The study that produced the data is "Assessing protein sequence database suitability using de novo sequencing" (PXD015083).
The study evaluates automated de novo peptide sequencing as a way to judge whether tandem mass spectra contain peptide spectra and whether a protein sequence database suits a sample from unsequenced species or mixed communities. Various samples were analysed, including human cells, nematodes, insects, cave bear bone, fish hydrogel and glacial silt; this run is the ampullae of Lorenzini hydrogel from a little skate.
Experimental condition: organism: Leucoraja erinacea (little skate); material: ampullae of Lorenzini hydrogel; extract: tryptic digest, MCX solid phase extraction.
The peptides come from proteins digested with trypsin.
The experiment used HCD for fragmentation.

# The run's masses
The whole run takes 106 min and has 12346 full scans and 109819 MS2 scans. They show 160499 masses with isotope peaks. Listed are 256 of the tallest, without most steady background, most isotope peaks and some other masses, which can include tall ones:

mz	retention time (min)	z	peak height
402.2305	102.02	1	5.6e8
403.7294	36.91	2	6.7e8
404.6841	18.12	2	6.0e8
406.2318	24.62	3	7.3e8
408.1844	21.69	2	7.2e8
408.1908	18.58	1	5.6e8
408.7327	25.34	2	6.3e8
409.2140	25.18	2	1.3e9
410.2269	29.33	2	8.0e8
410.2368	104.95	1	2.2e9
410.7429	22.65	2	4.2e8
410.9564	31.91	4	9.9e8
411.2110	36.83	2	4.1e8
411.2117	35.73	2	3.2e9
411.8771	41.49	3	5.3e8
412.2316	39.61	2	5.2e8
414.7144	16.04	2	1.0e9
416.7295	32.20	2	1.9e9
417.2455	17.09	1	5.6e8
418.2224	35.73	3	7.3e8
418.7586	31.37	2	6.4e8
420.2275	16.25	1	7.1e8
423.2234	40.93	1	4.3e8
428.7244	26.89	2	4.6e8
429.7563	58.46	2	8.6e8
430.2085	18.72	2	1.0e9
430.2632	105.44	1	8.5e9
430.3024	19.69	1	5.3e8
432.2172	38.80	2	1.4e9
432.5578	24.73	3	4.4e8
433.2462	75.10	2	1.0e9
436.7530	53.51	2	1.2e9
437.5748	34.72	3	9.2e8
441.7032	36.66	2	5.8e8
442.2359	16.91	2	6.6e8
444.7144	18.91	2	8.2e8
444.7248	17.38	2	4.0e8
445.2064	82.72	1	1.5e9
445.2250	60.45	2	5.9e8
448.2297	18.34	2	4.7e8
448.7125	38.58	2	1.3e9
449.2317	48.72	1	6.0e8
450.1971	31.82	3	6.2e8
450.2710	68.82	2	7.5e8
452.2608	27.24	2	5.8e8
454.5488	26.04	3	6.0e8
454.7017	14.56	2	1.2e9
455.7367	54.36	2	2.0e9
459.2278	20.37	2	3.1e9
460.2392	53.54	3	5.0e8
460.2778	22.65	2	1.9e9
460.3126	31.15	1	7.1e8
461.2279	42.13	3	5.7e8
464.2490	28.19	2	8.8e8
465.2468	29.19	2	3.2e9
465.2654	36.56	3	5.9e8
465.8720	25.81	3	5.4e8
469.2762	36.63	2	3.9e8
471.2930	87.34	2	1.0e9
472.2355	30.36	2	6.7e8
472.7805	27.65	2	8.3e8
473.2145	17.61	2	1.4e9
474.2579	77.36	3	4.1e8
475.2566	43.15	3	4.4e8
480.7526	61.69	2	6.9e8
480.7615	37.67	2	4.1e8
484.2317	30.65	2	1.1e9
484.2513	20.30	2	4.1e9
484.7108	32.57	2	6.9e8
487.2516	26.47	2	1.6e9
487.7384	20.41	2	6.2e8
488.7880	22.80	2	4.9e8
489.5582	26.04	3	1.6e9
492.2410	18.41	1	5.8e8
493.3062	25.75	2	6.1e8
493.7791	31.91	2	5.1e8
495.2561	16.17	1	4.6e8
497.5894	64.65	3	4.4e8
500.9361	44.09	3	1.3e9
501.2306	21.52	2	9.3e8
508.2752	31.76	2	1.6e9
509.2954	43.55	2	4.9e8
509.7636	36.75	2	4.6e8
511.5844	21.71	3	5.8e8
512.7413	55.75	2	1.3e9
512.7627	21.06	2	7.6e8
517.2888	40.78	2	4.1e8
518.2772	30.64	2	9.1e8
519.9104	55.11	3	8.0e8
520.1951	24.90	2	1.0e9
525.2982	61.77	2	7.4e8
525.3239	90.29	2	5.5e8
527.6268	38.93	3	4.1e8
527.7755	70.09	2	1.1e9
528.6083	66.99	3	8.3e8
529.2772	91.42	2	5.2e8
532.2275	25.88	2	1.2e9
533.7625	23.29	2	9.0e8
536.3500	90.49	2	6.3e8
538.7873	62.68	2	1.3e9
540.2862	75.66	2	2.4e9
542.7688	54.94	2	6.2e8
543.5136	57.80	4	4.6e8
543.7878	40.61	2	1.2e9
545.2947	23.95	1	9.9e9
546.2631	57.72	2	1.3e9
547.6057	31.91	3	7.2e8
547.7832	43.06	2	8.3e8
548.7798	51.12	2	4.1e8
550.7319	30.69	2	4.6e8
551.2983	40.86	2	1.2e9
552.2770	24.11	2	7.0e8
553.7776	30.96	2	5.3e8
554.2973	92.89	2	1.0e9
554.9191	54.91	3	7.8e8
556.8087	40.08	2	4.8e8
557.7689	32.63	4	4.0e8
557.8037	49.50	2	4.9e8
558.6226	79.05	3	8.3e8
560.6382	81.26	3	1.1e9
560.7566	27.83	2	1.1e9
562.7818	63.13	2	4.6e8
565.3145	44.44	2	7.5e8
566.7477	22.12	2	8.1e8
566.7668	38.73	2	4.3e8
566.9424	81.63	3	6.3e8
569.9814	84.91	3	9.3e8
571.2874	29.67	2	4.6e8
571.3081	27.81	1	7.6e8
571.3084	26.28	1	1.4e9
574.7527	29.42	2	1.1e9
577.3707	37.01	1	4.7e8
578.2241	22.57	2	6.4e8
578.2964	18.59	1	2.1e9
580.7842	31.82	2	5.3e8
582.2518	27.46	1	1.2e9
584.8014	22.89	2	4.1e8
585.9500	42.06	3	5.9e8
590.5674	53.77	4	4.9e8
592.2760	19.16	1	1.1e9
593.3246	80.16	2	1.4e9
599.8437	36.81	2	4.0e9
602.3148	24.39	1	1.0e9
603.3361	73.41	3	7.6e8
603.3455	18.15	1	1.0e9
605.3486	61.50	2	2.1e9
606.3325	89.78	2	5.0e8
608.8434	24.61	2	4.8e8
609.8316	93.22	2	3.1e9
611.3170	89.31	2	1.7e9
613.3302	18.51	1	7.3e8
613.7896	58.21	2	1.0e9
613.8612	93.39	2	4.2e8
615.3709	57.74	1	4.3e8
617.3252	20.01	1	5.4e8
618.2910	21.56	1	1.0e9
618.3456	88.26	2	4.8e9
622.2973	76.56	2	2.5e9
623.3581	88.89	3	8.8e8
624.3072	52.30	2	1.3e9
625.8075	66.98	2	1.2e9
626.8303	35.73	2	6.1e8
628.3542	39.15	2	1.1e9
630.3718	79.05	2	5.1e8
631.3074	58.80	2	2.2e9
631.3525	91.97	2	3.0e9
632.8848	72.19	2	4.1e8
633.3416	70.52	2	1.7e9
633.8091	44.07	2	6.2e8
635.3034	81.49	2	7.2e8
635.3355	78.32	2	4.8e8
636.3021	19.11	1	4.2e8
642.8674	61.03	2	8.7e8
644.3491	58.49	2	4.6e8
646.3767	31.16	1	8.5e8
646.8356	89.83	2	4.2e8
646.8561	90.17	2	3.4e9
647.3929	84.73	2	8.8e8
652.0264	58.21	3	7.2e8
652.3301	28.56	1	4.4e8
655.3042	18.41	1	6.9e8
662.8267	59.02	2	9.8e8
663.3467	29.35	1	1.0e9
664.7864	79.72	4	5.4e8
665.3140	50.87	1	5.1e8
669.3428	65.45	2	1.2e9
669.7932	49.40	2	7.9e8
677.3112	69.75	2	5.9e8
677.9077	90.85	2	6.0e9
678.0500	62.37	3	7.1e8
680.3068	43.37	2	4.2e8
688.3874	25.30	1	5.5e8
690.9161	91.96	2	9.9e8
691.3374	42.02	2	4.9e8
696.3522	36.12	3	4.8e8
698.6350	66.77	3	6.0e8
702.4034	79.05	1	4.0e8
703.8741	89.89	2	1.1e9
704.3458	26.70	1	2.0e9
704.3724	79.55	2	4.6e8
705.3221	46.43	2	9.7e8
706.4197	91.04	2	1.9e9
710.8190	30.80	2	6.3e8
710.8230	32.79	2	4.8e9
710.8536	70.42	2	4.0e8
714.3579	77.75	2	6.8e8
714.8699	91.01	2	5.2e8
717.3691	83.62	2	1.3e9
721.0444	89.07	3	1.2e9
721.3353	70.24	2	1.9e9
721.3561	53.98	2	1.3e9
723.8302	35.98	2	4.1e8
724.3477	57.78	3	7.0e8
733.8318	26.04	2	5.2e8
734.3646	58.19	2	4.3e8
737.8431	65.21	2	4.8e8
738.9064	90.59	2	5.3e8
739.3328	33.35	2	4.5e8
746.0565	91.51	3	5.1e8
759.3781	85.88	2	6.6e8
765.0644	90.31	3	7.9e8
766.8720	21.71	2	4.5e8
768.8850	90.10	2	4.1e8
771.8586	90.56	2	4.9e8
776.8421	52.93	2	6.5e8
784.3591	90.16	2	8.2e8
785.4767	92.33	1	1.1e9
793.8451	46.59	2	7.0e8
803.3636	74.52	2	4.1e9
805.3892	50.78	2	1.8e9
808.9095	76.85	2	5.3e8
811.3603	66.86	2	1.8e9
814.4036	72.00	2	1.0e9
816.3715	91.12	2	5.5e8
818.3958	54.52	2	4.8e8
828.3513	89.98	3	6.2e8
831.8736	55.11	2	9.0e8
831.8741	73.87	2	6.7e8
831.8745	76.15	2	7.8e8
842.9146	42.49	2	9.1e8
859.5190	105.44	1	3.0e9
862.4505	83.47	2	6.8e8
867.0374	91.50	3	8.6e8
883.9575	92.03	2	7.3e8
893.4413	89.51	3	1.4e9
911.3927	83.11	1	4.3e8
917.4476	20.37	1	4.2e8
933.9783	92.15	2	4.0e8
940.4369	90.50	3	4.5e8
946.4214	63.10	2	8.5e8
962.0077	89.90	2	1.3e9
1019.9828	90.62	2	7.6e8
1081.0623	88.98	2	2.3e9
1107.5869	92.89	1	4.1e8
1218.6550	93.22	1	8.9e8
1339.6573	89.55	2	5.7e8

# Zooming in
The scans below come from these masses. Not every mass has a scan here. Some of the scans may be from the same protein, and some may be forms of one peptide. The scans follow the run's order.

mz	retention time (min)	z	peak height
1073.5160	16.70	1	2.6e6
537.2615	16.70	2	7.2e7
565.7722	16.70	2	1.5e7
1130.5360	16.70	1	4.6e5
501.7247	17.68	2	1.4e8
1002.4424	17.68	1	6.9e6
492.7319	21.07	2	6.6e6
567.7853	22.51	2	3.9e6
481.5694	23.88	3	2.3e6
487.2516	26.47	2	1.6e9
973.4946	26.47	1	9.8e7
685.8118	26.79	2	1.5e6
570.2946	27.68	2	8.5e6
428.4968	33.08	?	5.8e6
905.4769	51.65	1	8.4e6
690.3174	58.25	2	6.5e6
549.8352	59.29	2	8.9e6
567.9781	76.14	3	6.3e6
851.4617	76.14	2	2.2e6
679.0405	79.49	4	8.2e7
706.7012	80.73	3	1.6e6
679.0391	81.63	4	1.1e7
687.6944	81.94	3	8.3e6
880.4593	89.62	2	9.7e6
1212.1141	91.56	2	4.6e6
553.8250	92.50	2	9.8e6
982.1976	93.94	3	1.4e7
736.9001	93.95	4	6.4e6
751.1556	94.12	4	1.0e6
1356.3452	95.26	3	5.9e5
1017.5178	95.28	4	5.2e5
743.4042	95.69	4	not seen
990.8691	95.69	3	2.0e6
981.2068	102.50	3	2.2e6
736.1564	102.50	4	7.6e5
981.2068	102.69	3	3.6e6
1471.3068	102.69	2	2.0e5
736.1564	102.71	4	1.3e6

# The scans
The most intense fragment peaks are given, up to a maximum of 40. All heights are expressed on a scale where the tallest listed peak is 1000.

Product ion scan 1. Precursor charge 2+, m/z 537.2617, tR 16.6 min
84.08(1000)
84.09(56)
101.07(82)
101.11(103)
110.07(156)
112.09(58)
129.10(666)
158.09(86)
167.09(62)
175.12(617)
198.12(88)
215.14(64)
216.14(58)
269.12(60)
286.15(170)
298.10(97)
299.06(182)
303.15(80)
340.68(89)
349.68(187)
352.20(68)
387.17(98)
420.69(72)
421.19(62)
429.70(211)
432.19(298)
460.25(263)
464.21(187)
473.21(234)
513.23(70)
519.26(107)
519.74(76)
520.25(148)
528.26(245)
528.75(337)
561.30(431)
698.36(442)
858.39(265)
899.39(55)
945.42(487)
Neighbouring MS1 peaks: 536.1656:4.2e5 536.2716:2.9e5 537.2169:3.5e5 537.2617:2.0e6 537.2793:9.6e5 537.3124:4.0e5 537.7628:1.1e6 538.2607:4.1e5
Fragment matches:
- 175.12: y1+
- 460.25: y4+
- 561.30: y5+
- 698.36: y6+
- 349.68: y6++
- 858.39: y7+
- 429.70: y7++
- 945.42: y8+
- 473.21: y8++
- 216.14: b2+
- 513.23: b4+
- 899.39: b8+
- 158.09: y1-NH3+
- 340.68: y6-H2O++
- 420.69: y7-H2O++
- 421.19: y7-NH3++
- 464.21: y8-H2O++
- 198.12: b2-H2O+
- 101.11: a1+
- 528.26: prec-H2O++
- 528.75: prec-NH3++
- 298.10: internal C(+57.02)H
- 84.08: immonium K-NH3
- 110.07: immonium H
- 112.09: immonium R-NH3
Peptide candidates: {"KSC(+57.02)HTAVDR": "99%"}

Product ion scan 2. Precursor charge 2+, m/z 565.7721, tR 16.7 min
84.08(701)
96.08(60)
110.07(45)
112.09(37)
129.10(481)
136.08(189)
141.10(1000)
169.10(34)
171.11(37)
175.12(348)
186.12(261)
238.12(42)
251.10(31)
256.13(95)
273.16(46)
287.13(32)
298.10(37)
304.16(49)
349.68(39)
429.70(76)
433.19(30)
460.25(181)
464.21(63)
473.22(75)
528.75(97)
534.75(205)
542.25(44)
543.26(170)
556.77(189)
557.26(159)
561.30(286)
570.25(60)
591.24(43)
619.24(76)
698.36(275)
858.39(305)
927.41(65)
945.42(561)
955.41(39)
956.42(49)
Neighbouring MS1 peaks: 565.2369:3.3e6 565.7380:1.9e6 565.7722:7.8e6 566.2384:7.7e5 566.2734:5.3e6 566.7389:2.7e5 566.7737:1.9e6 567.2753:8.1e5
Against scan 1, the neutral mass is about 57.02 Da heavier. Shared peaks include that scan's y4+, y5+, y6+, y6++, y7+, y7++, y8+ and y8++. Shifted by that mass: that scan's b2+ to 273.16, b4+ to 570.25, b8+ to 956.42.
Fragment matches:
- 175.12: y1+
- 460.25: y4+
- 561.30: y5+
- 698.36: y6+
- 349.68: y6++
- 858.39: y7+
- 429.70: y7++
- 945.42: y8+
- 473.22: y8++
- 186.12: b1+
- 273.16: b2+
- 433.19: b3+
- 570.25: b4+
- 956.42: b8+
- 927.41: y8-H2O+
- 464.21: y8-H2O++
- 256.13: b2-NH3+
- 542.25: a4+
- 556.77: prec-H2O++
- 557.26: prec-NH3++
- 171.11: internal AV
- 298.10: internal C(+57.02)H
- 84.08: immonium K-NH3
- 110.07: immonium H
- 112.09: immonium R-NH3
Peptide candidates: {"(+57.02)-KSC(+57.02)HTAVDR": "90%"}

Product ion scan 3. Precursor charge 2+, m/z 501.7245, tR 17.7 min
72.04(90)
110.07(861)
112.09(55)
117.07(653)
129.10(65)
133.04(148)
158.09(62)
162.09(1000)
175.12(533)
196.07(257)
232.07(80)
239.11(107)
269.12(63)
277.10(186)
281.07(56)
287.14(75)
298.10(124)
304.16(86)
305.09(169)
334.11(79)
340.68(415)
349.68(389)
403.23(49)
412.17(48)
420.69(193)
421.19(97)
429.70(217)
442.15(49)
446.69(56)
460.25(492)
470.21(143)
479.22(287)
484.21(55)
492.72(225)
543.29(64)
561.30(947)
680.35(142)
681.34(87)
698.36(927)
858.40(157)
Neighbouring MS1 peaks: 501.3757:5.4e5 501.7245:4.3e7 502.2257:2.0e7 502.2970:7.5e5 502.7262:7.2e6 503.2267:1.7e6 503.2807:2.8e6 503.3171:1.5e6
Against scan 1, the neutral mass is about 71.07 Da lighter. Shared peaks include that scan's y1+, y4+, y5+, y6+, y6++, y7+ and y7++. Shifted by that mass: scan 1's b4+ to 442.15 (b3+ here).
Fragment matches:
- 175.12: y1+
- 460.25: y4+
- 561.30: y5+
- 698.36: y6+
- 349.68: y6++
- 858.40: y7+
- 429.70: y7++
- 305.09: b2+
- 442.15: b3+
- 158.09: y1-NH3+
- 543.29: y5-H2O+
- 680.35: y6-H2O+
- 681.34: y6-NH3+
- 340.68: y6-H2O++
- 420.69: y7-H2O++
- 421.19: y7-NH3++
- 117.07: a1+
- 277.10: a2+
- 492.72: prec-H2O++
- 239.11: internal HT
- 298.10: internal C(+57.02)H
- 110.07: immonium H
- 112.09: immonium R-NH3
- 133.04: immonium C(cam)
Peptide candidates: {"(+57.02)-SC(+57.02)HTAVDR": "85%"}

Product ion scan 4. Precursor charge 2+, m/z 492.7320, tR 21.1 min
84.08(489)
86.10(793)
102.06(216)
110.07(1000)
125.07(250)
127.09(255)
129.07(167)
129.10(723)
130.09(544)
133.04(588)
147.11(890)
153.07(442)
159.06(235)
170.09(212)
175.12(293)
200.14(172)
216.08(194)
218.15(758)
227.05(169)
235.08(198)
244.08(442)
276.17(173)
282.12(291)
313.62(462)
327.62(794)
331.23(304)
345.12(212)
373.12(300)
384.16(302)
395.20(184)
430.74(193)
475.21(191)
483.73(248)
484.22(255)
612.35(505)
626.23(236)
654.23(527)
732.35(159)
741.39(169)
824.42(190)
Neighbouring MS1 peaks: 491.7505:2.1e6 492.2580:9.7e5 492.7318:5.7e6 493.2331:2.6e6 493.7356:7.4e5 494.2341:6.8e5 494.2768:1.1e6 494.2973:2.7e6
Fragment matches:
- 147.11: y1+
- 218.15: y2+
- 331.23: y3+
- 612.35: y6+
- 741.39: y7+
- 244.08: b2+
- 373.12: b3+
- 654.23: b6+
- 327.62: b6++
- 384.16: b7++
- 129.10: y1-H2O+
- 130.09: y1-NH3+
- 200.14: y2-H2O+
- 159.06: a1+
- 216.08: a2+
- 345.12: a3+
- 626.23: a6+
- 483.73: prec-H2O++
- 282.12: internal SGH
- 395.20: internal SGHL
- 84.08: immonium K-NH3
- 86.10: immonium L/I
- 102.06: immonium E
- 110.07: immonium H
- 133.04: immonium C(cam)
Peptide candidates: {"(+26.02)-C(+57.02)GESGHLAK": "60%"}

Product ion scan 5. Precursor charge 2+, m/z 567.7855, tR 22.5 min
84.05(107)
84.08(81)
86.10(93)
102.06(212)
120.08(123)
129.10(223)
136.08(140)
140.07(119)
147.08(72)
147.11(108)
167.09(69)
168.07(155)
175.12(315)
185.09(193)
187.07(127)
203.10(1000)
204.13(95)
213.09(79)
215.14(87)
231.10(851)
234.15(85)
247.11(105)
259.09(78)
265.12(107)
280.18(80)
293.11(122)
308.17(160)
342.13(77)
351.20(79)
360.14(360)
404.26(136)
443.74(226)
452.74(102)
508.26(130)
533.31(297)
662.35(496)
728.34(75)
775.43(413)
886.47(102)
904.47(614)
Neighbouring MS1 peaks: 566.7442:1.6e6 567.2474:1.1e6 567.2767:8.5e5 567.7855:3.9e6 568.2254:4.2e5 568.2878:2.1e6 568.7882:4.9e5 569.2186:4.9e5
Fragment matches:
- 175.12: y1+
- 404.26: y3+
- 533.31: y4+
- 662.35: y5+
- 775.43: y6+
- 904.47: y7+
- 452.74: y7++
- 231.10: b2+
- 360.14: b3+
- 886.47: y7-H2O+
- 443.74: y7-H2O++
- 508.26: y8-H2O++
- 213.09: b2-H2O+
- 342.13: b3-H2O+
- 203.10: a2+
- 259.09: internal EE
- 84.05: immonium E-H2O
- 84.08: immonium K-NH3
- 86.10: immonium L/I
- 102.06: immonium E
Peptide candidates: {"TEELEETKR": "99%"}

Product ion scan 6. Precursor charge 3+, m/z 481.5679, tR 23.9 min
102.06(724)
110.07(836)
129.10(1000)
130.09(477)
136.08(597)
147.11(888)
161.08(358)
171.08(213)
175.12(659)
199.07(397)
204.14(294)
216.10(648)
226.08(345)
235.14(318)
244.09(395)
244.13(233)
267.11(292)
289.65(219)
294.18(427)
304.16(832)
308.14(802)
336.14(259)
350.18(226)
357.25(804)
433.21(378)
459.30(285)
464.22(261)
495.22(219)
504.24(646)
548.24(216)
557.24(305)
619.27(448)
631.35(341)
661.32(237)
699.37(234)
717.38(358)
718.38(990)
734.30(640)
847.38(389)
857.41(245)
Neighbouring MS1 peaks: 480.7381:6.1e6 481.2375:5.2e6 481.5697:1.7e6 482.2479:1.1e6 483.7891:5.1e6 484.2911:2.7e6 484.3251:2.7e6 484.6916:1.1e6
Fragment matches:
- 175.12: y1+
- 304.16: y2+
- 433.21: y3+
- 504.24: y4+
- 619.27: y5+
- 734.30: y6+
- 847.38: y7+
- 548.24: y9-H2O++
- 289.65: b5-NH3++
- 495.22: internal HELD
- 102.06: immonium E
- 110.07: immonium H
Peptide candidates: {"KTVHELDDAEER as its M+1 isotope": "99%"}

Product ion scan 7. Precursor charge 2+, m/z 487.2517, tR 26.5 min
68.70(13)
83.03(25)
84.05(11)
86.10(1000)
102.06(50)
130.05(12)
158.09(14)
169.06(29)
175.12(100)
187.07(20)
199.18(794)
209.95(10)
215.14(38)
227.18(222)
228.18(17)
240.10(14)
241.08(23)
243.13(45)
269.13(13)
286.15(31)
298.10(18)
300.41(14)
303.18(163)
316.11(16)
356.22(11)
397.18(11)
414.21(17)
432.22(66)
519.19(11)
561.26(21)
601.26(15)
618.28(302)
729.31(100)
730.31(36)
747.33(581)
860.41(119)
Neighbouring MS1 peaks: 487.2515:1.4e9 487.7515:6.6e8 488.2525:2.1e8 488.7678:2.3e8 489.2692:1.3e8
Fragment matches:
- 175.12: y1+
- 303.18: y2+
- 432.22: y3+
- 561.26: y4+
- 618.28: y5+
- 747.33: y6+
- 860.41: y7+
- 227.18: b2+
- 356.22: b3+
- 158.09: y1-NH3+
- 286.15: y2-NH3+
- 414.21: y3-H2O+
- 601.26: y5-NH3+
- 729.31: y6-H2O+
- 199.18: a2+
- 169.06: internal EG-H2O
- 187.07: internal EG
- 215.14: internal LE-CO
- 243.13: internal LE
- 298.10: internal EGE-H2O
- 316.11: internal EGE
- 84.05: immonium E-H2O
- 86.10: immonium L/I
- 102.06: immonium E
Peptide candidates: {"LLEGEEQR": "98%"}

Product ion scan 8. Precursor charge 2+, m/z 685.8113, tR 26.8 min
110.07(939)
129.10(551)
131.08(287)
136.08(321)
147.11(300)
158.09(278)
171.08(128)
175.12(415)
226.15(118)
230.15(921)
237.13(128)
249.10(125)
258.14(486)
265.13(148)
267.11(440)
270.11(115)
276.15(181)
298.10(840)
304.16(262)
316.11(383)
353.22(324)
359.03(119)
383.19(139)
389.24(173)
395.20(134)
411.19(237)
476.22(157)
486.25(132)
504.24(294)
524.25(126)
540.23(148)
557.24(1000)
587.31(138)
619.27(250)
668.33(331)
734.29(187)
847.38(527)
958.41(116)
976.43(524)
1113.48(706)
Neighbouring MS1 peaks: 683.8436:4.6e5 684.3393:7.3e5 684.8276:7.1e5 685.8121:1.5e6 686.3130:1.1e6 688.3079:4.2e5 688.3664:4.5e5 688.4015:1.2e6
Fragment matches:
- 175.12: y1+
- 304.16: y2+
- 504.24: y4+
- 619.27: y5+
- 734.29: y6+
- 847.38: y7+
- 976.43: y8+
- 1113.48: y9+
- 557.24: y9++
- 258.14: b2+
- 395.20: b3+
- 524.25: b4+
- 158.09: y1-NH3+
- 958.41: y8-H2O+
- 131.08: a1+
- 230.15: a2+
- 237.13: internal VH
- 249.10: internal HE-H2O
- 267.11: internal HE
- 298.10: internal DAE-H2O
- 316.11: internal DAE
- 110.07: immonium H
Peptide candidates: {"(+57.02)-TVHELDDAEER": "70%"}

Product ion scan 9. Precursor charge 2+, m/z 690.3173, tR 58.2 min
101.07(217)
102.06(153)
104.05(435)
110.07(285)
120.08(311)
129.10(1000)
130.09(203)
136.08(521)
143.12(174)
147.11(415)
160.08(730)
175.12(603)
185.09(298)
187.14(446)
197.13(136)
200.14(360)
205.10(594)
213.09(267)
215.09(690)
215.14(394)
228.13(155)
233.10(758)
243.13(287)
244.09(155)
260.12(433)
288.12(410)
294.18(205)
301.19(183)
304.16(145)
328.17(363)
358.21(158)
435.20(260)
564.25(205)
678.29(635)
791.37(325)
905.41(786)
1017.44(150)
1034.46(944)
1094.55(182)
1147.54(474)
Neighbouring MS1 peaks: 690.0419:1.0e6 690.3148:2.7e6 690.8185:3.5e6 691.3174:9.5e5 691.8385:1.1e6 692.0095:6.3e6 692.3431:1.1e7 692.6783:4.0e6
Fragment matches: none made
Peptide candidates: no peptide assigned

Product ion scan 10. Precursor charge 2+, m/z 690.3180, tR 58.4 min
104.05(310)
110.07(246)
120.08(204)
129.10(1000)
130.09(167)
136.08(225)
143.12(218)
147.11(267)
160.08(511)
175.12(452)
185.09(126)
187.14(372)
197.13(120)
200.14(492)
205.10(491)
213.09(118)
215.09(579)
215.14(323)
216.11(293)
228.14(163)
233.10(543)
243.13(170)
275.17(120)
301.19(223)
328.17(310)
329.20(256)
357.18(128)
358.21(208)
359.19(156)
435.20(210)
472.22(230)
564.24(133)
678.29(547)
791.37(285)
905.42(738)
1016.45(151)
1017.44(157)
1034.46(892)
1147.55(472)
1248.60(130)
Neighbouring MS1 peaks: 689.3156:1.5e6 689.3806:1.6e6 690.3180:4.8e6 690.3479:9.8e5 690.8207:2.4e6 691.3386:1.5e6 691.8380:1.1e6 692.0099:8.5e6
Fragment matches: none made
Peptide candidates: no confident match

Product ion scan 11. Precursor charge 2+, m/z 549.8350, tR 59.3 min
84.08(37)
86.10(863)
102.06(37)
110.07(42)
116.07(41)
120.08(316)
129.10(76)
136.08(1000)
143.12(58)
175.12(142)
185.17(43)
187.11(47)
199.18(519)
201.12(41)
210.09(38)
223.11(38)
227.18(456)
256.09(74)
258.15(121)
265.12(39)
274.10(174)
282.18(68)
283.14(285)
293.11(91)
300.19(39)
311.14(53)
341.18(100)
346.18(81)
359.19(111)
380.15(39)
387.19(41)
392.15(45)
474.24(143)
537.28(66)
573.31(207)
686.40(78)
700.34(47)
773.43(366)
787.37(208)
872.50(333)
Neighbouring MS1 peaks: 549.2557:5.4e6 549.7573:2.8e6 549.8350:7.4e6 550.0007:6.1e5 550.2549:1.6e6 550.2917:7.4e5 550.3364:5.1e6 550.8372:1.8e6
Fragment matches:
- 175.12: y1+
- 346.18: y3+
- 474.24: y4+
- 573.31: y5+
- 686.40: y6+
- 773.43: y7+
- 872.50: y8+
- 227.18: b2+
- 199.18: a2+
- 187.11: internal VS
- 201.12: internal SL
- 282.18: internal LVS-H2O
- 300.19: internal LVS
- 86.10: immonium L/I
Peptide candidates: {"LLVSLVQGNR": "99%"}

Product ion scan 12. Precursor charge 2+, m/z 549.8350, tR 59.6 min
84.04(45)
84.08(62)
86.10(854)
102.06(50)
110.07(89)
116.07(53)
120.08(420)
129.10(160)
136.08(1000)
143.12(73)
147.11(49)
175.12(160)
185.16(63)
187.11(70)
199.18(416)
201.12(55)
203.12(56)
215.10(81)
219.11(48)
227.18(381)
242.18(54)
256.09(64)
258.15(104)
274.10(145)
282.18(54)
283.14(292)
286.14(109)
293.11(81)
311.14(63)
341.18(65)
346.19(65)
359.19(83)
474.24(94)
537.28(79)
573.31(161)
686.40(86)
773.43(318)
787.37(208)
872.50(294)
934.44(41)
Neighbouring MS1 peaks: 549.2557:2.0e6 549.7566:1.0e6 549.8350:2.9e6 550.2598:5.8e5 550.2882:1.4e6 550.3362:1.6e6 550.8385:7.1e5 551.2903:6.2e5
The same precursor as scan 11 and at about the same time. Recurring here: that scan's b2+, y1+, y3+, y4+, y5+, y6+, y7+ and y8+.
Fragment matches:
- 175.12: y1+
- 346.19: y3+
- 474.24: y4+
- 573.31: y5+
- 686.40: y6+
- 773.43: y7+
- 872.50: y8+
- 227.18: b2+
- 199.18: a2+
- 187.11: internal VS
- 201.12: internal SL
- 84.04: immonium Q-NH3
- 86.10: immonium L/I
Peptide candidates: {"LLVSLVQGNR": "99%"}

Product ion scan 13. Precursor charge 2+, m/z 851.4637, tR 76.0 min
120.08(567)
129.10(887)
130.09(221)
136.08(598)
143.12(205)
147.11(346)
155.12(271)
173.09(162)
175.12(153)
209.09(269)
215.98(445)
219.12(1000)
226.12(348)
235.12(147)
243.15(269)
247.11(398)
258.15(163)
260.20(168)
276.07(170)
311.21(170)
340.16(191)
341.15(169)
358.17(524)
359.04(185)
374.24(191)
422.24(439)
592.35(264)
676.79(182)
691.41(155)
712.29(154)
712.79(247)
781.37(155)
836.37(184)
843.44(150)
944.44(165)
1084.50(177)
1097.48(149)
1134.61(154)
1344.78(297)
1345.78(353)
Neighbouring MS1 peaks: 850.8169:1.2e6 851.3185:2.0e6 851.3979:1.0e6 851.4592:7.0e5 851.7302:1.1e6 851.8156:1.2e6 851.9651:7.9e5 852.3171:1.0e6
Fragment matches:
- 147.11: y1+
- 422.24: y3+
- 592.35: y5+
- 691.41: y6+
- 1134.61: y10+
- 243.15: b2+
- 358.17: b3+
- 129.10: y1-H2O+
- 130.09: y1-NH3+
- 258.15: y2-NH3+
- 226.12: b2-NH3+
- 340.16: b3-H2O+
- 341.15: b3-NH3+
- 120.08: immonium F
Peptide candidates: {"NKDPLNETVVGLFQK": "99%"}

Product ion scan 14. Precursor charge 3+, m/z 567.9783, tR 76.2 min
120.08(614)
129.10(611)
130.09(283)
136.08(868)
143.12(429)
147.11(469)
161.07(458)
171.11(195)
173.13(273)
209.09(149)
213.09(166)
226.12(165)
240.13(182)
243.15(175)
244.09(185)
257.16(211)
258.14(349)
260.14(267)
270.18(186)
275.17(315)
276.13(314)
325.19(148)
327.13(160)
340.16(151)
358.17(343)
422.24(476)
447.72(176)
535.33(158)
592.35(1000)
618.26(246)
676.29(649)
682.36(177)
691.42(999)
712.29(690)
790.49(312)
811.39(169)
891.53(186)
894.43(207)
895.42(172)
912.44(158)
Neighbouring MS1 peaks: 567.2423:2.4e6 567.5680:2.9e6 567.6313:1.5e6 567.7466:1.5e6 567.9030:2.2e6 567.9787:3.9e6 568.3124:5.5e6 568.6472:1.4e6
Same neutral mass as scan 13, at another charge and at about the same time. The peaks in common include that scan's b2+, b3+, y1+, y3+, y5+ and y6+.
Fragment matches:
- 147.11: y1+
- 275.17: y2+
- 422.24: y3+
- 535.33: y4+
- 592.35: y5+
- 691.42: y6+
- 790.49: y7+
- 891.53: y8+
- 243.15: b2+
- 358.17: b3+
- 682.36: b6+
- 811.39: b7+
- 912.44: b8+
- 129.10: y1-H2O+
- 130.09: y1-NH3+
- 257.16: y2-H2O+
- 258.14: y2-NH3+
- 226.12: b2-NH3+
- 340.16: b3-H2O+
- 894.43: b8-H2O+
- 895.42: b8-NH3+
- 447.72: b8-H2O++
- 143.12: internal GL-CO
- 171.11: internal GL
- 213.09: internal DP
- 244.09: internal NE
- 270.18: internal VGL
- 276.13: internal FQ
- 325.19: internal PLN
- 120.08: immonium F
Peptide candidates: {"NKDPLNETVVGLFQK": "99%"}

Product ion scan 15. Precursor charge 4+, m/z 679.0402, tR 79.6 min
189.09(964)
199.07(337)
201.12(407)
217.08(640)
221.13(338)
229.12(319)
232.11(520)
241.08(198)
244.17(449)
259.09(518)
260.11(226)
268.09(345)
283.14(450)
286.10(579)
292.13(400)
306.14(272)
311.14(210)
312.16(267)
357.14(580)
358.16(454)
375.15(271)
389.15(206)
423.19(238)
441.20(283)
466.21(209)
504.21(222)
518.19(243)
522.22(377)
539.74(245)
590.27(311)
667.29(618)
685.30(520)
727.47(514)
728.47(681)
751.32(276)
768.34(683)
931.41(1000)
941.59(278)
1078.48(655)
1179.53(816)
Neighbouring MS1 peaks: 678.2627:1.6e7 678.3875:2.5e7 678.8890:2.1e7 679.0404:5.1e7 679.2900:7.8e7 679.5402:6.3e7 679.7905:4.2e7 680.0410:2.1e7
Fragment matches: none made
Peptide candidates: no reliable match

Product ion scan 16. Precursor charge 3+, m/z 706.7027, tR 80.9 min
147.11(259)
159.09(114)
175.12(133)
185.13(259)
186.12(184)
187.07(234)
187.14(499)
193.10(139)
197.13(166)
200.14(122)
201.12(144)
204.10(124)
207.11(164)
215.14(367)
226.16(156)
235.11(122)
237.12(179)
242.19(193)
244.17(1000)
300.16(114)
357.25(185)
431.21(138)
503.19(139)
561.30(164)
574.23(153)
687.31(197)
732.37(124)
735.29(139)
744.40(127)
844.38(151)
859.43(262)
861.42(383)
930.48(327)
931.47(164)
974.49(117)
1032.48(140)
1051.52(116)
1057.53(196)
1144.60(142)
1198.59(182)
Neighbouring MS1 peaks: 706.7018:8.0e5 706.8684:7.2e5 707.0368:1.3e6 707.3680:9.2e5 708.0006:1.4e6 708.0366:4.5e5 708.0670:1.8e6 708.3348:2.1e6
Fragment matches:
- 147.11: y1+
- 244.17: y2+
- 357.25: y3+
- 744.40: y6+
- 859.43: y7+
- 930.48: y8+
- 1144.60: y10+
- 186.12: b1+
- 561.30: b4+
- 732.37: b6+
- 861.42: b7+
- 431.21: b7++
- 974.49: b8+
- 226.16: y2-H2O+
- 844.38: b7-NH3+
- 1057.53: b9-H2O+
- 185.13: internal LA
- 187.07: internal AD
- 187.14: internal LT-CO
- 197.13: internal LT-H2O
- 215.14: internal LT
- 300.16: internal LAD
- 503.19: internal DC(+57.02)NL
Peptide candidates: {"(+57.02)-KFLDGNELTLADC(+57.02)NLLPK": "75%"}

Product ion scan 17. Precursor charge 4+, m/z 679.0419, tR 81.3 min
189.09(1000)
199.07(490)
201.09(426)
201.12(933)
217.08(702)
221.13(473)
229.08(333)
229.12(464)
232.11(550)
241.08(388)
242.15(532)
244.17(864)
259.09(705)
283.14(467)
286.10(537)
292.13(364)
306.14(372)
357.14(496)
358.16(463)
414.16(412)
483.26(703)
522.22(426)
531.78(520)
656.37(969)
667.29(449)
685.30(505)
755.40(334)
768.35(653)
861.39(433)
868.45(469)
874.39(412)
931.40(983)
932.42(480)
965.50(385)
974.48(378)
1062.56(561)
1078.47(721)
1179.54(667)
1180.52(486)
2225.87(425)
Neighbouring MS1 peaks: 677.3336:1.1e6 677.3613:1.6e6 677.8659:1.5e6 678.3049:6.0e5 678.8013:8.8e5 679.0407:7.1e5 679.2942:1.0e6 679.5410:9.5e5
Fragment matches: none made
Peptide candidates: unknown

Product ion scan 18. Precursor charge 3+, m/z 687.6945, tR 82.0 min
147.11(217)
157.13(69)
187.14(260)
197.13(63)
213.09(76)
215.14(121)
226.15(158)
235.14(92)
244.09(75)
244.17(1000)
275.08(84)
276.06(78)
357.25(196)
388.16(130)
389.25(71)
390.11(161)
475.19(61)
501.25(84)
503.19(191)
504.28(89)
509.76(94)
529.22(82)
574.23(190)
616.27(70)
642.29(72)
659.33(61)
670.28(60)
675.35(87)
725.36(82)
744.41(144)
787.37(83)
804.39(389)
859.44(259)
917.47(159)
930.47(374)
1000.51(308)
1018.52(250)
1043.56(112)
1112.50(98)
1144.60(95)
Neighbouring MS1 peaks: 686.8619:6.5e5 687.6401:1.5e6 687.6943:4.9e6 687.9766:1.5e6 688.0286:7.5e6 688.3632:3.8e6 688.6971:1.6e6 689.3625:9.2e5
Fragment matches:
- 147.11: y1+
- 244.17: y2+
- 357.25: y3+
- 744.41: y6+
- 859.44: y7+
- 930.47: y8+
- 1043.56: y9+
- 1144.60: y10+
- 389.25: b3+
- 504.28: b4+
- 675.35: b6+
- 804.39: b7+
- 917.47: b8+
- 1018.52: b9+
- 509.76: b9++
- 226.15: y2-H2O+
- 787.37: b7-NH3+
- 1000.51: b9-H2O+
- 501.25: b9-NH3++
- 187.14: internal LT-CO
- 197.13: internal LT-H2O
- 215.14: internal LT
- 244.09: internal NE
- 275.08: internal C(+57.02)N
- 276.06: internal DC(+57.02)
- 388.16: internal C(+57.02)NL
- 390.11: internal DC(+57.02)N
- 503.19: internal DC(+57.02)NL
Peptide candidates: {"KFLDGNELTLADC(+57.02)NLLPK": "99%"}

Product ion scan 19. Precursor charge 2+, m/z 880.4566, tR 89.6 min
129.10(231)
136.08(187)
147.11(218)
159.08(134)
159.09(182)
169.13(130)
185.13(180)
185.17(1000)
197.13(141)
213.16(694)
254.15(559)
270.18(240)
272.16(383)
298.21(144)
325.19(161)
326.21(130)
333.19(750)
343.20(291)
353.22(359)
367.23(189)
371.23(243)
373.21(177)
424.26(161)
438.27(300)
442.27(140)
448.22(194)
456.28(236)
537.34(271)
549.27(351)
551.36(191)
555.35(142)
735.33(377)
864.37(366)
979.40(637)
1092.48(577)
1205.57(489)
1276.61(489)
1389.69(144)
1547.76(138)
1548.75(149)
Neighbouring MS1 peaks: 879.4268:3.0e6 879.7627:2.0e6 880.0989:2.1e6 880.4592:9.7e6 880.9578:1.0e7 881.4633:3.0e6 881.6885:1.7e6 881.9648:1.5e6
Fragment matches:
- 147.11: y1+
- 333.19: y2+
- 448.22: y3+
- 549.27: y4+
- 735.33: y6+
- 864.37: y7+
- 979.40: y8+
- 1092.48: y9+
- 1205.57: y10+
- 1276.61: y11+
- 1389.69: y12+
- 1547.76: y14+
- 213.16: b2+
- 270.18: b3+
- 371.23: b4+
- 555.35: b6+
- 129.10: y1-H2O+
- 353.22: b4-H2O+
- 537.34: b6-H2O+
- 185.17: a2+
- 159.08: internal GT
- 185.13: internal LA
- 254.15: internal LGT-H2O
- 272.16: internal LGT
- 298.21: internal LAL
- 343.20: internal GTLA
- 159.09: immonium W
Peptide candidates: {"VLGTLALIDEGETDWK": "99%"}

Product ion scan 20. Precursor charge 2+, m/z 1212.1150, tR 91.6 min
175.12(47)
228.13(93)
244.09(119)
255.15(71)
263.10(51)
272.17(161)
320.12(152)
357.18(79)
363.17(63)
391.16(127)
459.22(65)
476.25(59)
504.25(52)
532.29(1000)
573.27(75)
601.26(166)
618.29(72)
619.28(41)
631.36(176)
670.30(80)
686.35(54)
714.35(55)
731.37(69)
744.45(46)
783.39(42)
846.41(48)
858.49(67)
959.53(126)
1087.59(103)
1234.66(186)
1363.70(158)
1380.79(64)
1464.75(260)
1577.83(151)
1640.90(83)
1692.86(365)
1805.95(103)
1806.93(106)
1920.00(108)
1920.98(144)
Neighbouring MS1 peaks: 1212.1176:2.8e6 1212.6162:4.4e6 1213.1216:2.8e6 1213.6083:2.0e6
Fragment matches:
- 175.12: y1+
- 272.17: y2+
- 532.29: y4+
- 631.36: y5+
- 744.45: y6+
- 858.49: y7+
- 959.53: y8+
- 1087.59: y9+
- 1234.66: y10+
- 1363.70: y11+
- 1464.75: y12+
- 1577.83: y13+
- 1692.86: y14+
- 731.37: b7+
- 255.15: y2-NH3+
- 714.35: b7-NH3+
- 228.13: internal LN
Peptide candidates: {"FEGALNVDLTEFQTNLVPYPR": "99%"}

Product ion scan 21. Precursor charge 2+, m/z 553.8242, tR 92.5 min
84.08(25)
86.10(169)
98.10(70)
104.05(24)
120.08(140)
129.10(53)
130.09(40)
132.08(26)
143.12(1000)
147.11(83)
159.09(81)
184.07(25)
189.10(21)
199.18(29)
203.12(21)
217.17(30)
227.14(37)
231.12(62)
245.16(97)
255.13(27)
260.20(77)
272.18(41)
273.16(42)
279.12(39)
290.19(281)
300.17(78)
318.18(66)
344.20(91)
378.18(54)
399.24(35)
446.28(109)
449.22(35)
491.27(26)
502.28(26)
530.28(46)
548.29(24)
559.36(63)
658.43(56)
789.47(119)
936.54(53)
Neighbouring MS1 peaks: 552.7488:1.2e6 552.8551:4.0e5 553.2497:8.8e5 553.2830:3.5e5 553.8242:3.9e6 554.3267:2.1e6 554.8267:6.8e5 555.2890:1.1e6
Fragment matches:
- 147.11: y1+
- 260.20: y2+
- 446.28: y3+
- 559.36: y4+
- 658.43: y5+
- 789.47: y6+
- 936.54: y7+
- 318.18: b2+
- 449.22: b3+
- 548.29: b4+
- 129.10: y1-H2O+
- 130.09: y1-NH3+
- 300.17: b2-H2O+
- 530.28: b4-H2O+
- 143.12: a1+
- 290.19: a2+
- 203.12: internal MV-CO
- 231.12: internal MV
- 279.12: internal FM
- 344.20: internal MVL
- 378.18: internal FMV
- 399.24: internal VLW
- 491.27: internal FMVL
- 84.08: immonium K-NH3
- 86.10: immonium L/I
- 104.05: immonium M
- 120.08: immonium F
- 159.09: immonium W
Peptide candidates: {"(+57.02)-LFMVLWLK": "85%"}

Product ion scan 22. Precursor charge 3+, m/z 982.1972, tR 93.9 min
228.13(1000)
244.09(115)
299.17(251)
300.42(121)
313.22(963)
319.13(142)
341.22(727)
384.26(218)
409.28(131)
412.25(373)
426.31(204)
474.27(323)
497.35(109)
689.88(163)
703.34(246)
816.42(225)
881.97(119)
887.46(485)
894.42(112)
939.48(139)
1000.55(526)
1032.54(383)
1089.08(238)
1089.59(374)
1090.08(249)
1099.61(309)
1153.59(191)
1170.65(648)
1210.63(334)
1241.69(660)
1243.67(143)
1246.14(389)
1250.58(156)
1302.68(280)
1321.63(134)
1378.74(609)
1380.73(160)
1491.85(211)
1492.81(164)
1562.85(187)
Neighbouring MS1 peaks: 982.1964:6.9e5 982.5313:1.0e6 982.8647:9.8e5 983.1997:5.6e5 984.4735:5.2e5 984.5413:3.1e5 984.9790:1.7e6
Fragment matches:
- 703.34: y6+
- 816.42: y7+
- 887.46: y8+
- 1000.55: y9+
- 1099.61: y10+
- 1170.65: y11+
- 1241.69: y12+
- 1378.74: y13+
- 689.88: y13++
- 1491.85: y14+
- 1562.85: y15+
- 881.97: y17++
- 939.48: y18++
- 1032.54: y20++
- 1089.08: y21++
- 1153.59: y22++
- 1210.63: y23++
- 1246.14: y24++
- 1302.68: y25++
- 228.13: b3+
- 341.22: b4+
- 313.22: a4+
- 244.09: internal NE
- 299.17: internal LAN
- 412.25: internal ILAN
- 1089.59: y21++ 13C
Peptide candidates: {"IGGILANELSVDEAALHAAVIAINEAVDR": "99%"}

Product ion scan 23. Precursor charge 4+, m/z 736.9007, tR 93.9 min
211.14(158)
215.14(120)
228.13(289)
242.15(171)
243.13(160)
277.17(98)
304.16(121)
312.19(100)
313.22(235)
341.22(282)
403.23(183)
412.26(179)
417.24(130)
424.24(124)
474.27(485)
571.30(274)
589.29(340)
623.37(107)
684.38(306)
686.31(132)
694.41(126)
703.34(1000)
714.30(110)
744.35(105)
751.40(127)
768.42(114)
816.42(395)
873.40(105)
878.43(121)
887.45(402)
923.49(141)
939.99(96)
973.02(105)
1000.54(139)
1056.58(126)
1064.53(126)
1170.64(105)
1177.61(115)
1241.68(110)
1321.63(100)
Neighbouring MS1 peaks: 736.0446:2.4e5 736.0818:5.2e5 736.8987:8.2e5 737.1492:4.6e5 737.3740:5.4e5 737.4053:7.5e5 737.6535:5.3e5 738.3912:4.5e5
Same neutral mass as scan 22, at another charge and at about the same time. Recurring here: that scan's b3+, b4+, y6+, y7+, y8+, y9+, y11+ and y12+.
Fragment matches:
- 589.29: y5+
- 703.34: y6+
- 816.42: y7+
- 887.45: y8+
- 1000.54: y9+
- 1170.64: y11+
- 1241.68: y12+
- 228.13: b3+
- 341.22: b4+
- 768.42: b8+
- 923.49: b19++
- 973.02: b20++
- 686.31: y6-NH3+
- 751.40: b8-NH3+
- 1056.58: b22-NH3++
- 313.22: a4+
- 215.14: internal EL-CO
- 242.15: internal AAV
- 243.13: internal EL
- 412.26: internal ILAN
Peptide candidates: {"IGGILANELSVDEAALHAAVIAINEAVDR": "90%"}

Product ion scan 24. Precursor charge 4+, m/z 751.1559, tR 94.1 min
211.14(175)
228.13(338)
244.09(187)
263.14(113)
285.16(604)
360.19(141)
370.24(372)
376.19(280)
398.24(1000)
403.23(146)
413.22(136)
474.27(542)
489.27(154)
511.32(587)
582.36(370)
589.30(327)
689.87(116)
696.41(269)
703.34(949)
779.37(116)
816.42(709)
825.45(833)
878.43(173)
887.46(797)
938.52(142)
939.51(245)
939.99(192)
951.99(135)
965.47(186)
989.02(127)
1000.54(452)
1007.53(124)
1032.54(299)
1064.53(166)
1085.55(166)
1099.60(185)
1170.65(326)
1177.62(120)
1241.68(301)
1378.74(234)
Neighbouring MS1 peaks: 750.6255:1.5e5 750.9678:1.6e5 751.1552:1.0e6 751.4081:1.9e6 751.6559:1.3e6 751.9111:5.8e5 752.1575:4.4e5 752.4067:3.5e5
Against scan 23, this peptide measures about 57.02 Da heavier. Recurring here: that scan's y5+, y6+, y7+, y8+, y9+, y11+ and y12+. Moved by the same mass, divided by the ion's charge: that scan's b3+ to 285.16, b4+ to 398.24, b8+ to 825.45, b19++ to 951.99.
Fragment matches:
- 589.30: y5+
- 703.34: y6+
- 816.42: y7+
- 887.46: y8+
- 1000.54: y9+
- 1099.60: y10+
- 1170.65: y11+
- 1241.68: y12+
- 1378.74: y13+
- 689.87: y13++
- 989.02: y19++
- 1032.54: y20++
- 228.13: b2+
- 285.16: b3+
- 398.24: b4+
- 511.32: b5+
- 582.36: b6+
- 696.41: b7+
- 825.45: b8+
- 951.99: b19++
- 370.24: a4+
- 244.09: internal NE
Peptide candidates: {"(+57.02)-IGGILANELSVDEAALHAAVIAINEAVDR": "75%"}

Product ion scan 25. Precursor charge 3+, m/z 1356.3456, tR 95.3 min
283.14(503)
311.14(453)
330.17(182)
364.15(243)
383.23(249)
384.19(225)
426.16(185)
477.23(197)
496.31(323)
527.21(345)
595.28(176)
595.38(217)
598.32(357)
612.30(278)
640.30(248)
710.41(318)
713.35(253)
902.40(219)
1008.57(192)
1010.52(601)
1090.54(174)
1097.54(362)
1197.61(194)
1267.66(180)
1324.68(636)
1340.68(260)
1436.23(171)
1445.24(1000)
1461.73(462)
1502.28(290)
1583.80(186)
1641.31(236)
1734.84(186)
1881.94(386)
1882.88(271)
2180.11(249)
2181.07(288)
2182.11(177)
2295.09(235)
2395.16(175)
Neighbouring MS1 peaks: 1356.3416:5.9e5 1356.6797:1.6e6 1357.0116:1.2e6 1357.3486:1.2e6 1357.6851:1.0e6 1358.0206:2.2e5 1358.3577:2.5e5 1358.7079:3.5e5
Fragment matches:
- 384.19: y3+
- 598.32: y5+
- 713.35: y6+
- 1010.52: y9+
- 1097.54: y10+
- 1267.66: y12+
- 1324.68: y13+
- 1461.73: y14+
- 1734.84: y16+
- 1881.94: y17+
- 2180.11: y20+
- 1090.54: y20++
- 2295.09: y21+
- 1197.61: y22++
- 1445.24: y27++
- 311.14: b2+
- 527.21: b4+
- 640.30: b5+
- 902.40: b7+
- 1436.23: y27-H2O++
- 283.14: a2+
- 612.30: a5+
- 330.17: internal TDL
- 364.15: internal FTD
- 383.23: internal PLTA
- 426.16: internal FDY
- 477.23: internal FTDL
- 496.31: internal PLTAL
- 595.38: internal PLTALV
Peptide candidates: {"YFTDLFDYLPLTALVDGQIFC(+57.02)LHGGLSPSIDTLDHI": "99%"}

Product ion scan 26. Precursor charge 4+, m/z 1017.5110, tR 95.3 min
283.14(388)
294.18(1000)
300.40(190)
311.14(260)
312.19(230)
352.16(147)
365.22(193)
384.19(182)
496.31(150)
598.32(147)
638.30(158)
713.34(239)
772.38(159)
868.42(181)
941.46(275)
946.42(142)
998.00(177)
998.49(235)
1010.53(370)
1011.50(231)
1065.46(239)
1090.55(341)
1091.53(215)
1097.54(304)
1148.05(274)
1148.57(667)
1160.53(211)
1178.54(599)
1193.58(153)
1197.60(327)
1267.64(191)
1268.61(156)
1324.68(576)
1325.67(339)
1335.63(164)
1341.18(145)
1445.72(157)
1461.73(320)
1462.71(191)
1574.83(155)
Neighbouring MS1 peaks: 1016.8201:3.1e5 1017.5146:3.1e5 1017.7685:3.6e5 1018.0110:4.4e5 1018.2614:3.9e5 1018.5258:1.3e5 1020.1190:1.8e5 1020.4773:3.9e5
Same neutral mass as scan 25, at another charge and at about the same time. Shared peaks include scan 25's y6+, y9+, y10+, y12+, y13+, y14+, y20++ and y22++.
Fragment matches:
- 384.19: y3+
- 598.32: y5+
- 713.34: y6+
- 1010.53: y9+
- 1097.54: y10+
- 1267.64: y12+
- 1324.68: y13+
- 1461.73: y14+
- 1574.83: y15+
- 941.46: y17++
- 998.00: y18++
- 1090.55: y20++
- 1148.05: y21++
- 1197.60: y22++
- 311.14: b2+
- 1065.46: b8+
- 1178.54: b9+
- 1160.53: b9-H2O+
- 283.14: a2+
- 294.18: internal PLT-H2O
- 312.19: internal PLT
- 496.31: internal PLTAL
Peptide candidates: {"YFTDLFDYLPLTALVDGQIFC(+57.02)LHGGLSPSIDTLDHI": "90%"}

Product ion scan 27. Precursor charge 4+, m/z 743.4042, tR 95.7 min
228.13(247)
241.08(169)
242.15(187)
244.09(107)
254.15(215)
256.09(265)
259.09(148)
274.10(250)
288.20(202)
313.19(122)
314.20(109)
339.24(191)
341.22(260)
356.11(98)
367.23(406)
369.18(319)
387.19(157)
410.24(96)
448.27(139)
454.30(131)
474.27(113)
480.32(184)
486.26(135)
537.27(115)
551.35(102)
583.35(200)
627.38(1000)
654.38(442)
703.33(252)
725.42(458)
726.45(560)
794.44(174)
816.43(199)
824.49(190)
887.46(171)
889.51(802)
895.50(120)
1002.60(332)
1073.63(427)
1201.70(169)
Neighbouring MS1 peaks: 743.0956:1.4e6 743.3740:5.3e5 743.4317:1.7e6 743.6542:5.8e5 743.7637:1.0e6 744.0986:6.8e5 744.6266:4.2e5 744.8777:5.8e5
Fragment matches:
- 703.33: y6+
- 816.43: y7+
- 887.46: y8+
- 254.15: b3+
- 367.23: b4+
- 480.32: b5+
- 551.35: b6+
- 794.44: b8+
- 889.51: b9-H2O+
- 339.24: a4+
- 228.13: internal GGI
- 242.15: internal AAV
- 341.22: internal GGIL
Peptide candidates: {"(+26.02)-IGGILANELSVDEAALHAAVIAINEAVDR": "40%"}

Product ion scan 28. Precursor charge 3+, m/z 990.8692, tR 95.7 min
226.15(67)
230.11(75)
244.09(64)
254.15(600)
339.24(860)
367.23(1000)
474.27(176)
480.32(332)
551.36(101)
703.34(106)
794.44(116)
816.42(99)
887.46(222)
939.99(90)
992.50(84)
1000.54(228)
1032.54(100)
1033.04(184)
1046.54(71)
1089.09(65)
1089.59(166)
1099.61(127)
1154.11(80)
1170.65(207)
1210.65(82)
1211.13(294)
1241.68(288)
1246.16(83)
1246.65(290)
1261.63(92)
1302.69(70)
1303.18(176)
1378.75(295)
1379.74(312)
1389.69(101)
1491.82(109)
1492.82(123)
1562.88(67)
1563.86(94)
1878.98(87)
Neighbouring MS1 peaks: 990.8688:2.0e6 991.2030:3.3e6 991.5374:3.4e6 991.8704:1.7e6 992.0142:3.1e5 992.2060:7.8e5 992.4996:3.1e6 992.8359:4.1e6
Relative to scan 23, the neutral mass is about 26.01 Da heavier. The peaks in common include scan 23's y6+, y7+, y8+, y9+, y11+ and y12+. Shifted by that mass: that scan's b3+ to 254.15, b4+ to 367.23, b8+ to 794.44.
Fragment matches:
- 703.34: y6+
- 816.42: y7+
- 887.46: y8+
- 1000.54: y9+
- 1099.61: y10+
- 1170.65: y11+
- 1241.68: y12+
- 1378.75: y13+
- 1491.82: y14+
- 1562.88: y15+
- 1032.54: y20++
- 1089.09: y21++
- 1246.16: y24++
- 1302.69: y25++
- 254.15: b3+
- 367.23: b4+
- 480.32: b5+
- 551.36: b6+
- 794.44: b8+
- 226.15: a3+
- 339.24: a4+
- 244.09: internal NE
- 1033.04: y20++ 13C
- 1089.59: y21++ 13C
- 1379.74: y13+ 13C
- 1492.82: y14+ 13C
Peptide candidates: {"(+26.02)-IGGILANELSVDEAALHAAVIAINEAVDR": "90%"}

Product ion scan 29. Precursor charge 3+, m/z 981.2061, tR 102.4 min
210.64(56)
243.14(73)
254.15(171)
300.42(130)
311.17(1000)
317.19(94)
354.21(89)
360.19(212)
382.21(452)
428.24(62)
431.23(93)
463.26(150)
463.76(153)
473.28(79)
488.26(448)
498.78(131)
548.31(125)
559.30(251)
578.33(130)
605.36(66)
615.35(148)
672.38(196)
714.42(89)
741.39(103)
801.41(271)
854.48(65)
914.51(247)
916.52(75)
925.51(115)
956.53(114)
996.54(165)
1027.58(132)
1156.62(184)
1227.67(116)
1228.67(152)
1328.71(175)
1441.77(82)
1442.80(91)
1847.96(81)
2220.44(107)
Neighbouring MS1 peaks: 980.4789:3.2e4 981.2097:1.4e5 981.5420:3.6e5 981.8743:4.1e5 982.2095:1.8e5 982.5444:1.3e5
Fragment matches:
- 317.19: y3+
- 431.23: y4+
- 488.26: y5+
- 559.30: y6+
- 672.38: y7+
- 801.41: y8+
- 914.51: y9+
- 1027.58: y10+
- 1156.62: y11+
- 1227.67: y12+
- 1328.71: y13+
- 382.21: b5+
- 578.33: b7+
- 741.39: b8+
- 854.48: b9+
- 925.51: b10+
- 996.54: b11+
- 354.21: a5+
- 243.14: internal LE
- 360.19: internal PVY
- 473.28: internal PVYL
- 615.35: internal PVYLAA
- 1228.67: y12+ 13C
Peptide candidates: {"VGAGPPVYLAAVLEYLTAEILELAGNAAR": "99%"}

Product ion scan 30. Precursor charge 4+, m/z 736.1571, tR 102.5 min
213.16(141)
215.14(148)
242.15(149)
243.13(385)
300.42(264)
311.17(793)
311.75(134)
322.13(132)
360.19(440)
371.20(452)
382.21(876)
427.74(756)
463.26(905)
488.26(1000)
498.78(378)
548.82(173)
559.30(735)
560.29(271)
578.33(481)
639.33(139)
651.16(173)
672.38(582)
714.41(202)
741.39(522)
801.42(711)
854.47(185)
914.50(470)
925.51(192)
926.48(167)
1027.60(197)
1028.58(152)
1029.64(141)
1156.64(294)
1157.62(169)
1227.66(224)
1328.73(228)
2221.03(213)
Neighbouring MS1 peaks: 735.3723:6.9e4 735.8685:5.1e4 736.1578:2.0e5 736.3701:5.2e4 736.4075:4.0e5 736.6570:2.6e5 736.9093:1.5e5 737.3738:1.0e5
The same neutral mass as scan 29, at another charge and at about the same time. Shared peaks include scan 29's y6+, y7+, y8+, y9+, y10+, y11+, y12+ and y13+.
Fragment matches:
- 488.26: y5+
- 559.30: y6+
- 672.38: y7+
- 801.42: y8+
- 914.50: y9+
- 1027.60: y10+
- 1156.64: y11+
- 1227.66: y12+
- 1328.73: y13+
- 382.21: b5+
- 578.33: b7+
- 741.39: b8+
- 854.47: b9+
- 925.51: b10+
- 213.16: internal VL
- 215.14: internal LT
- 243.13: internal LE
- 360.19: internal PVY
Peptide candidates: {"VGAGPPVYLAAVLEYLTAEILELAGNAAR": "99%"}

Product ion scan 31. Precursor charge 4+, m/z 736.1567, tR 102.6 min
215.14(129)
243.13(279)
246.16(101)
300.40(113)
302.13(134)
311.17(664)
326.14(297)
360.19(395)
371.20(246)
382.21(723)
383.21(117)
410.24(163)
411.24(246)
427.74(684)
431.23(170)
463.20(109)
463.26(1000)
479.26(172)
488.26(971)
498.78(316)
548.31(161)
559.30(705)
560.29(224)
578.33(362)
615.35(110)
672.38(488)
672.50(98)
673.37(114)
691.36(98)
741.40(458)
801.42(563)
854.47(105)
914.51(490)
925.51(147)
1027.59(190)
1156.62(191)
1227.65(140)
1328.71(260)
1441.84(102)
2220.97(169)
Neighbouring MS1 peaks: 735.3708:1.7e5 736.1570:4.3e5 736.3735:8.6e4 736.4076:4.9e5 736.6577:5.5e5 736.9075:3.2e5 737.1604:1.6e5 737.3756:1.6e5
The same neutral mass as scan 29, in a different charge state and at about the same time. Recurring here: that scan's y6+, y7+, y8+, y9+, y10+, y11+, y12+ and y13+.
Fragment matches:
- 246.16: y2+
- 431.23: y4+
- 488.26: y5+
- 559.30: y6+
- 672.38: y7+
- 801.42: y8+
- 914.51: y9+
- 1027.59: y10+
- 1156.62: y11+
- 1227.65: y12+
- 1328.71: y13+
- 382.21: b5+
- 479.26: b6+
- 578.33: b7+
- 741.40: b8+
- 854.47: b9+
- 925.51: b10+
- 215.14: internal LT
- 243.13: internal LE
- 302.13: internal TAE
- 360.19: internal PVY
- 615.35: internal PVYLAA
Peptide candidates: {"VGAGPPVYLAAVLEYLTAEILELAGNAAR": "99%"}

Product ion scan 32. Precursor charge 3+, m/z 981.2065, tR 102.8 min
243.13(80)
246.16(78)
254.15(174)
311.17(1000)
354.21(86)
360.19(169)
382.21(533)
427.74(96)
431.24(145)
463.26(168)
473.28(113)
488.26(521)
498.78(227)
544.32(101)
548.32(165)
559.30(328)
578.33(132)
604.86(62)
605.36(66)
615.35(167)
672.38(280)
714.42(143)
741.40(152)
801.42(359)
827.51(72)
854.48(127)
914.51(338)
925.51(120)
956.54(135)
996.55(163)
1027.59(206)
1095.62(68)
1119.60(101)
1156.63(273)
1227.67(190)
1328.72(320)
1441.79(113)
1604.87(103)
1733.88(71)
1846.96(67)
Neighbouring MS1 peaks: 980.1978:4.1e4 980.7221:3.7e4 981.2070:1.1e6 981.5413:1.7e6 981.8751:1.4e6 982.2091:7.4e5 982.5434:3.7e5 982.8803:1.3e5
The same neutral mass as scan 31, at another charge and at about the same time. Shared peaks include that scan's y6+, y7+, y8+, y9+, y10+, y11+, y12+ and y13+.
Fragment matches:
- 246.16: y2+
- 431.24: y4+
- 488.26: y5+
- 559.30: y6+
- 672.38: y7+
- 801.42: y8+
- 914.51: y9+
- 1027.59: y10+
- 1156.63: y11+
- 1227.67: y12+
- 1328.72: y13+
- 1441.79: y14+
- 1604.87: y15+
- 382.21: b5+
- 578.33: b7+
- 741.40: b8+
- 854.48: b9+
- 925.51: b10+
- 996.55: b11+
- 1095.62: b12+
- 354.21: a5+
- 243.13: internal LE
- 360.19: internal PVY
- 473.28: internal PVYL
- 544.32: internal PVYLA
- 615.35: internal PVYLAA
Peptide candidates: {"VGAGPPVYLAAVLEYLTAEILELAGNAAR": "99%"}

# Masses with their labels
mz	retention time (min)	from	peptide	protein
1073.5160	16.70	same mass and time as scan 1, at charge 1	KSC(+57.02)HTAVDR	LTF
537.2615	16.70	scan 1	KSC(+57.02)HTAVDR	LTF
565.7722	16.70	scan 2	(+57.02)-KSC(+57.02)HTAVDR	LTF
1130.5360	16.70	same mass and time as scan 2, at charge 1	(+57.02)-KSC(+57.02)HTAVDR	LTF
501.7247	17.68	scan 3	(+57.02)-SC(+57.02)HTAVDR	LTF
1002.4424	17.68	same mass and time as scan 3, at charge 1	(+57.02)-SC(+57.02)HTAVDR	LTF
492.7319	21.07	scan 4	(+26.02)-C(+57.02)GESGHLAK (uncertain)	CNBP, if the peptide is right
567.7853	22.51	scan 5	TEELEETKR	MYH16
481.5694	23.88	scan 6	KTVHELDDAEER as its M+1 isotope	MYH16
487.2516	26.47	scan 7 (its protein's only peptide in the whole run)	LLEGEEQR	KRT83 of Homo sapiens (or a close relative), a contaminant (rests on one peptide)
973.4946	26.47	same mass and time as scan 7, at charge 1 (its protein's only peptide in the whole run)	LLEGEEQR	KRT83 of Homo sapiens (or a close relative), a contaminant (rests on one peptide)
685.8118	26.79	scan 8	(+57.02)-TVHELDDAEER (uncertain)	MYH16, if the peptide is right
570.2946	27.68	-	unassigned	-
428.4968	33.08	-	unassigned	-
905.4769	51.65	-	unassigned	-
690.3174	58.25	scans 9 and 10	unassigned	-
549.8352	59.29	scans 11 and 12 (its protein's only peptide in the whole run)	LLVSLVQGNR	Annexin (A0A1S3CUN8) (rests on one peptide)
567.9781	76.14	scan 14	NKDPLNETVVGLFQK	MYH16
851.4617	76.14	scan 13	NKDPLNETVVGLFQK	MYH16
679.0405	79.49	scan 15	unassigned	-
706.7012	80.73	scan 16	(+57.02)-KFLDGNELTLADC(+57.02)NLLPK (uncertain)	CLIC1, if the peptide is right
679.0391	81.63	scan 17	unassigned	-
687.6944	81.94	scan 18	KFLDGNELTLADC(+57.02)NLLPK	CLIC1
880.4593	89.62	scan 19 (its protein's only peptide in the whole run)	VLGTLALIDEGETDWK	pyp-1 (rests on one peptide)
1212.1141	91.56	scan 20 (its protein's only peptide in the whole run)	FEGALNVDLTEFQTNLVPYPR	tba-6 (rests on one peptide)
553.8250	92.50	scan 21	(+57.02)-LFMVLWLK	CLIC1
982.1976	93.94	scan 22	IGGILANELSVDEAALHAAVIAINEAVDR	IQGAP1
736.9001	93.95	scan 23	IGGILANELSVDEAALHAAVIAINEAVDR	IQGAP1
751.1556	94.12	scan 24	(+57.02)-IGGILANELSVDEAALHAAVIAINEAVDR (uncertain)	IQGAP1, if the peptide is right
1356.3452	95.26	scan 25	YFTDLFDYLPLTALVDGQIFC(+57.02)LHGGLSPSIDTLDHI	PPP2CB (or a close relative)
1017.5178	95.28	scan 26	YFTDLFDYLPLTALVDGQIFC(+57.02)LHGGLSPSIDTLDHI	PPP2CB (or a close relative)
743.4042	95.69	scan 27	(+26.02)-IGGILANELSVDEAALHAAVIAINEAVDR (only a guess)	IQGAP1, if the peptide is right
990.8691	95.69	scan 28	(+26.02)-IGGILANELSVDEAALHAAVIAINEAVDR	IQGAP1
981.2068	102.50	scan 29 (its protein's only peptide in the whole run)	VGAGPPVYLAAVLEYLTAEILELAGNAAR	Histone H2A (A0A452V5Y3) (rests on one peptide)
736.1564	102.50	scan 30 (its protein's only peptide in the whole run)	VGAGPPVYLAAVLEYLTAEILELAGNAAR	Histone H2A (A0A452V5Y3) (rests on one peptide)
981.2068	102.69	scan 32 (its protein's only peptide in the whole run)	VGAGPPVYLAAVLEYLTAEILELAGNAAR	Histone H2A (A0A452V5Y3) (rests on one peptide)
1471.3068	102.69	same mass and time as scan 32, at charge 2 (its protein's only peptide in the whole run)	VGAGPPVYLAAVLEYLTAEILELAGNAAR	Histone H2A (A0A452V5Y3) (rests on one peptide)
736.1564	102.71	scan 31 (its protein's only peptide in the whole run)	VGAGPPVYLAAVLEYLTAEILELAGNAAR	Histone H2A (A0A452V5Y3) (rests on one peptide)

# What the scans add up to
- Scans 1, 2 and 3: 2 peptides of Lactotransferrin (LTF, P02788, Homo sapiens). These scans cover residues 476-484 of its 710 residues.
- Scans 5, 6, 13 and 14: 3 peptides of Myosin heavy chain 16 (MYH16, A0A452QVH4, Ursus americanus). These scans cover residues 597-611, 1370-1378 and 1885-1896 of its 1938 residues. Scan 8 may belong here too.
- Scans 18 and 21: 2 peptides of Chloride intracellular channel protein 1 (CLIC1, O00299, Homo sapiens). These scans cover residues 30-37 and 166-183 of its 241 residues. Scan 16 may belong here too.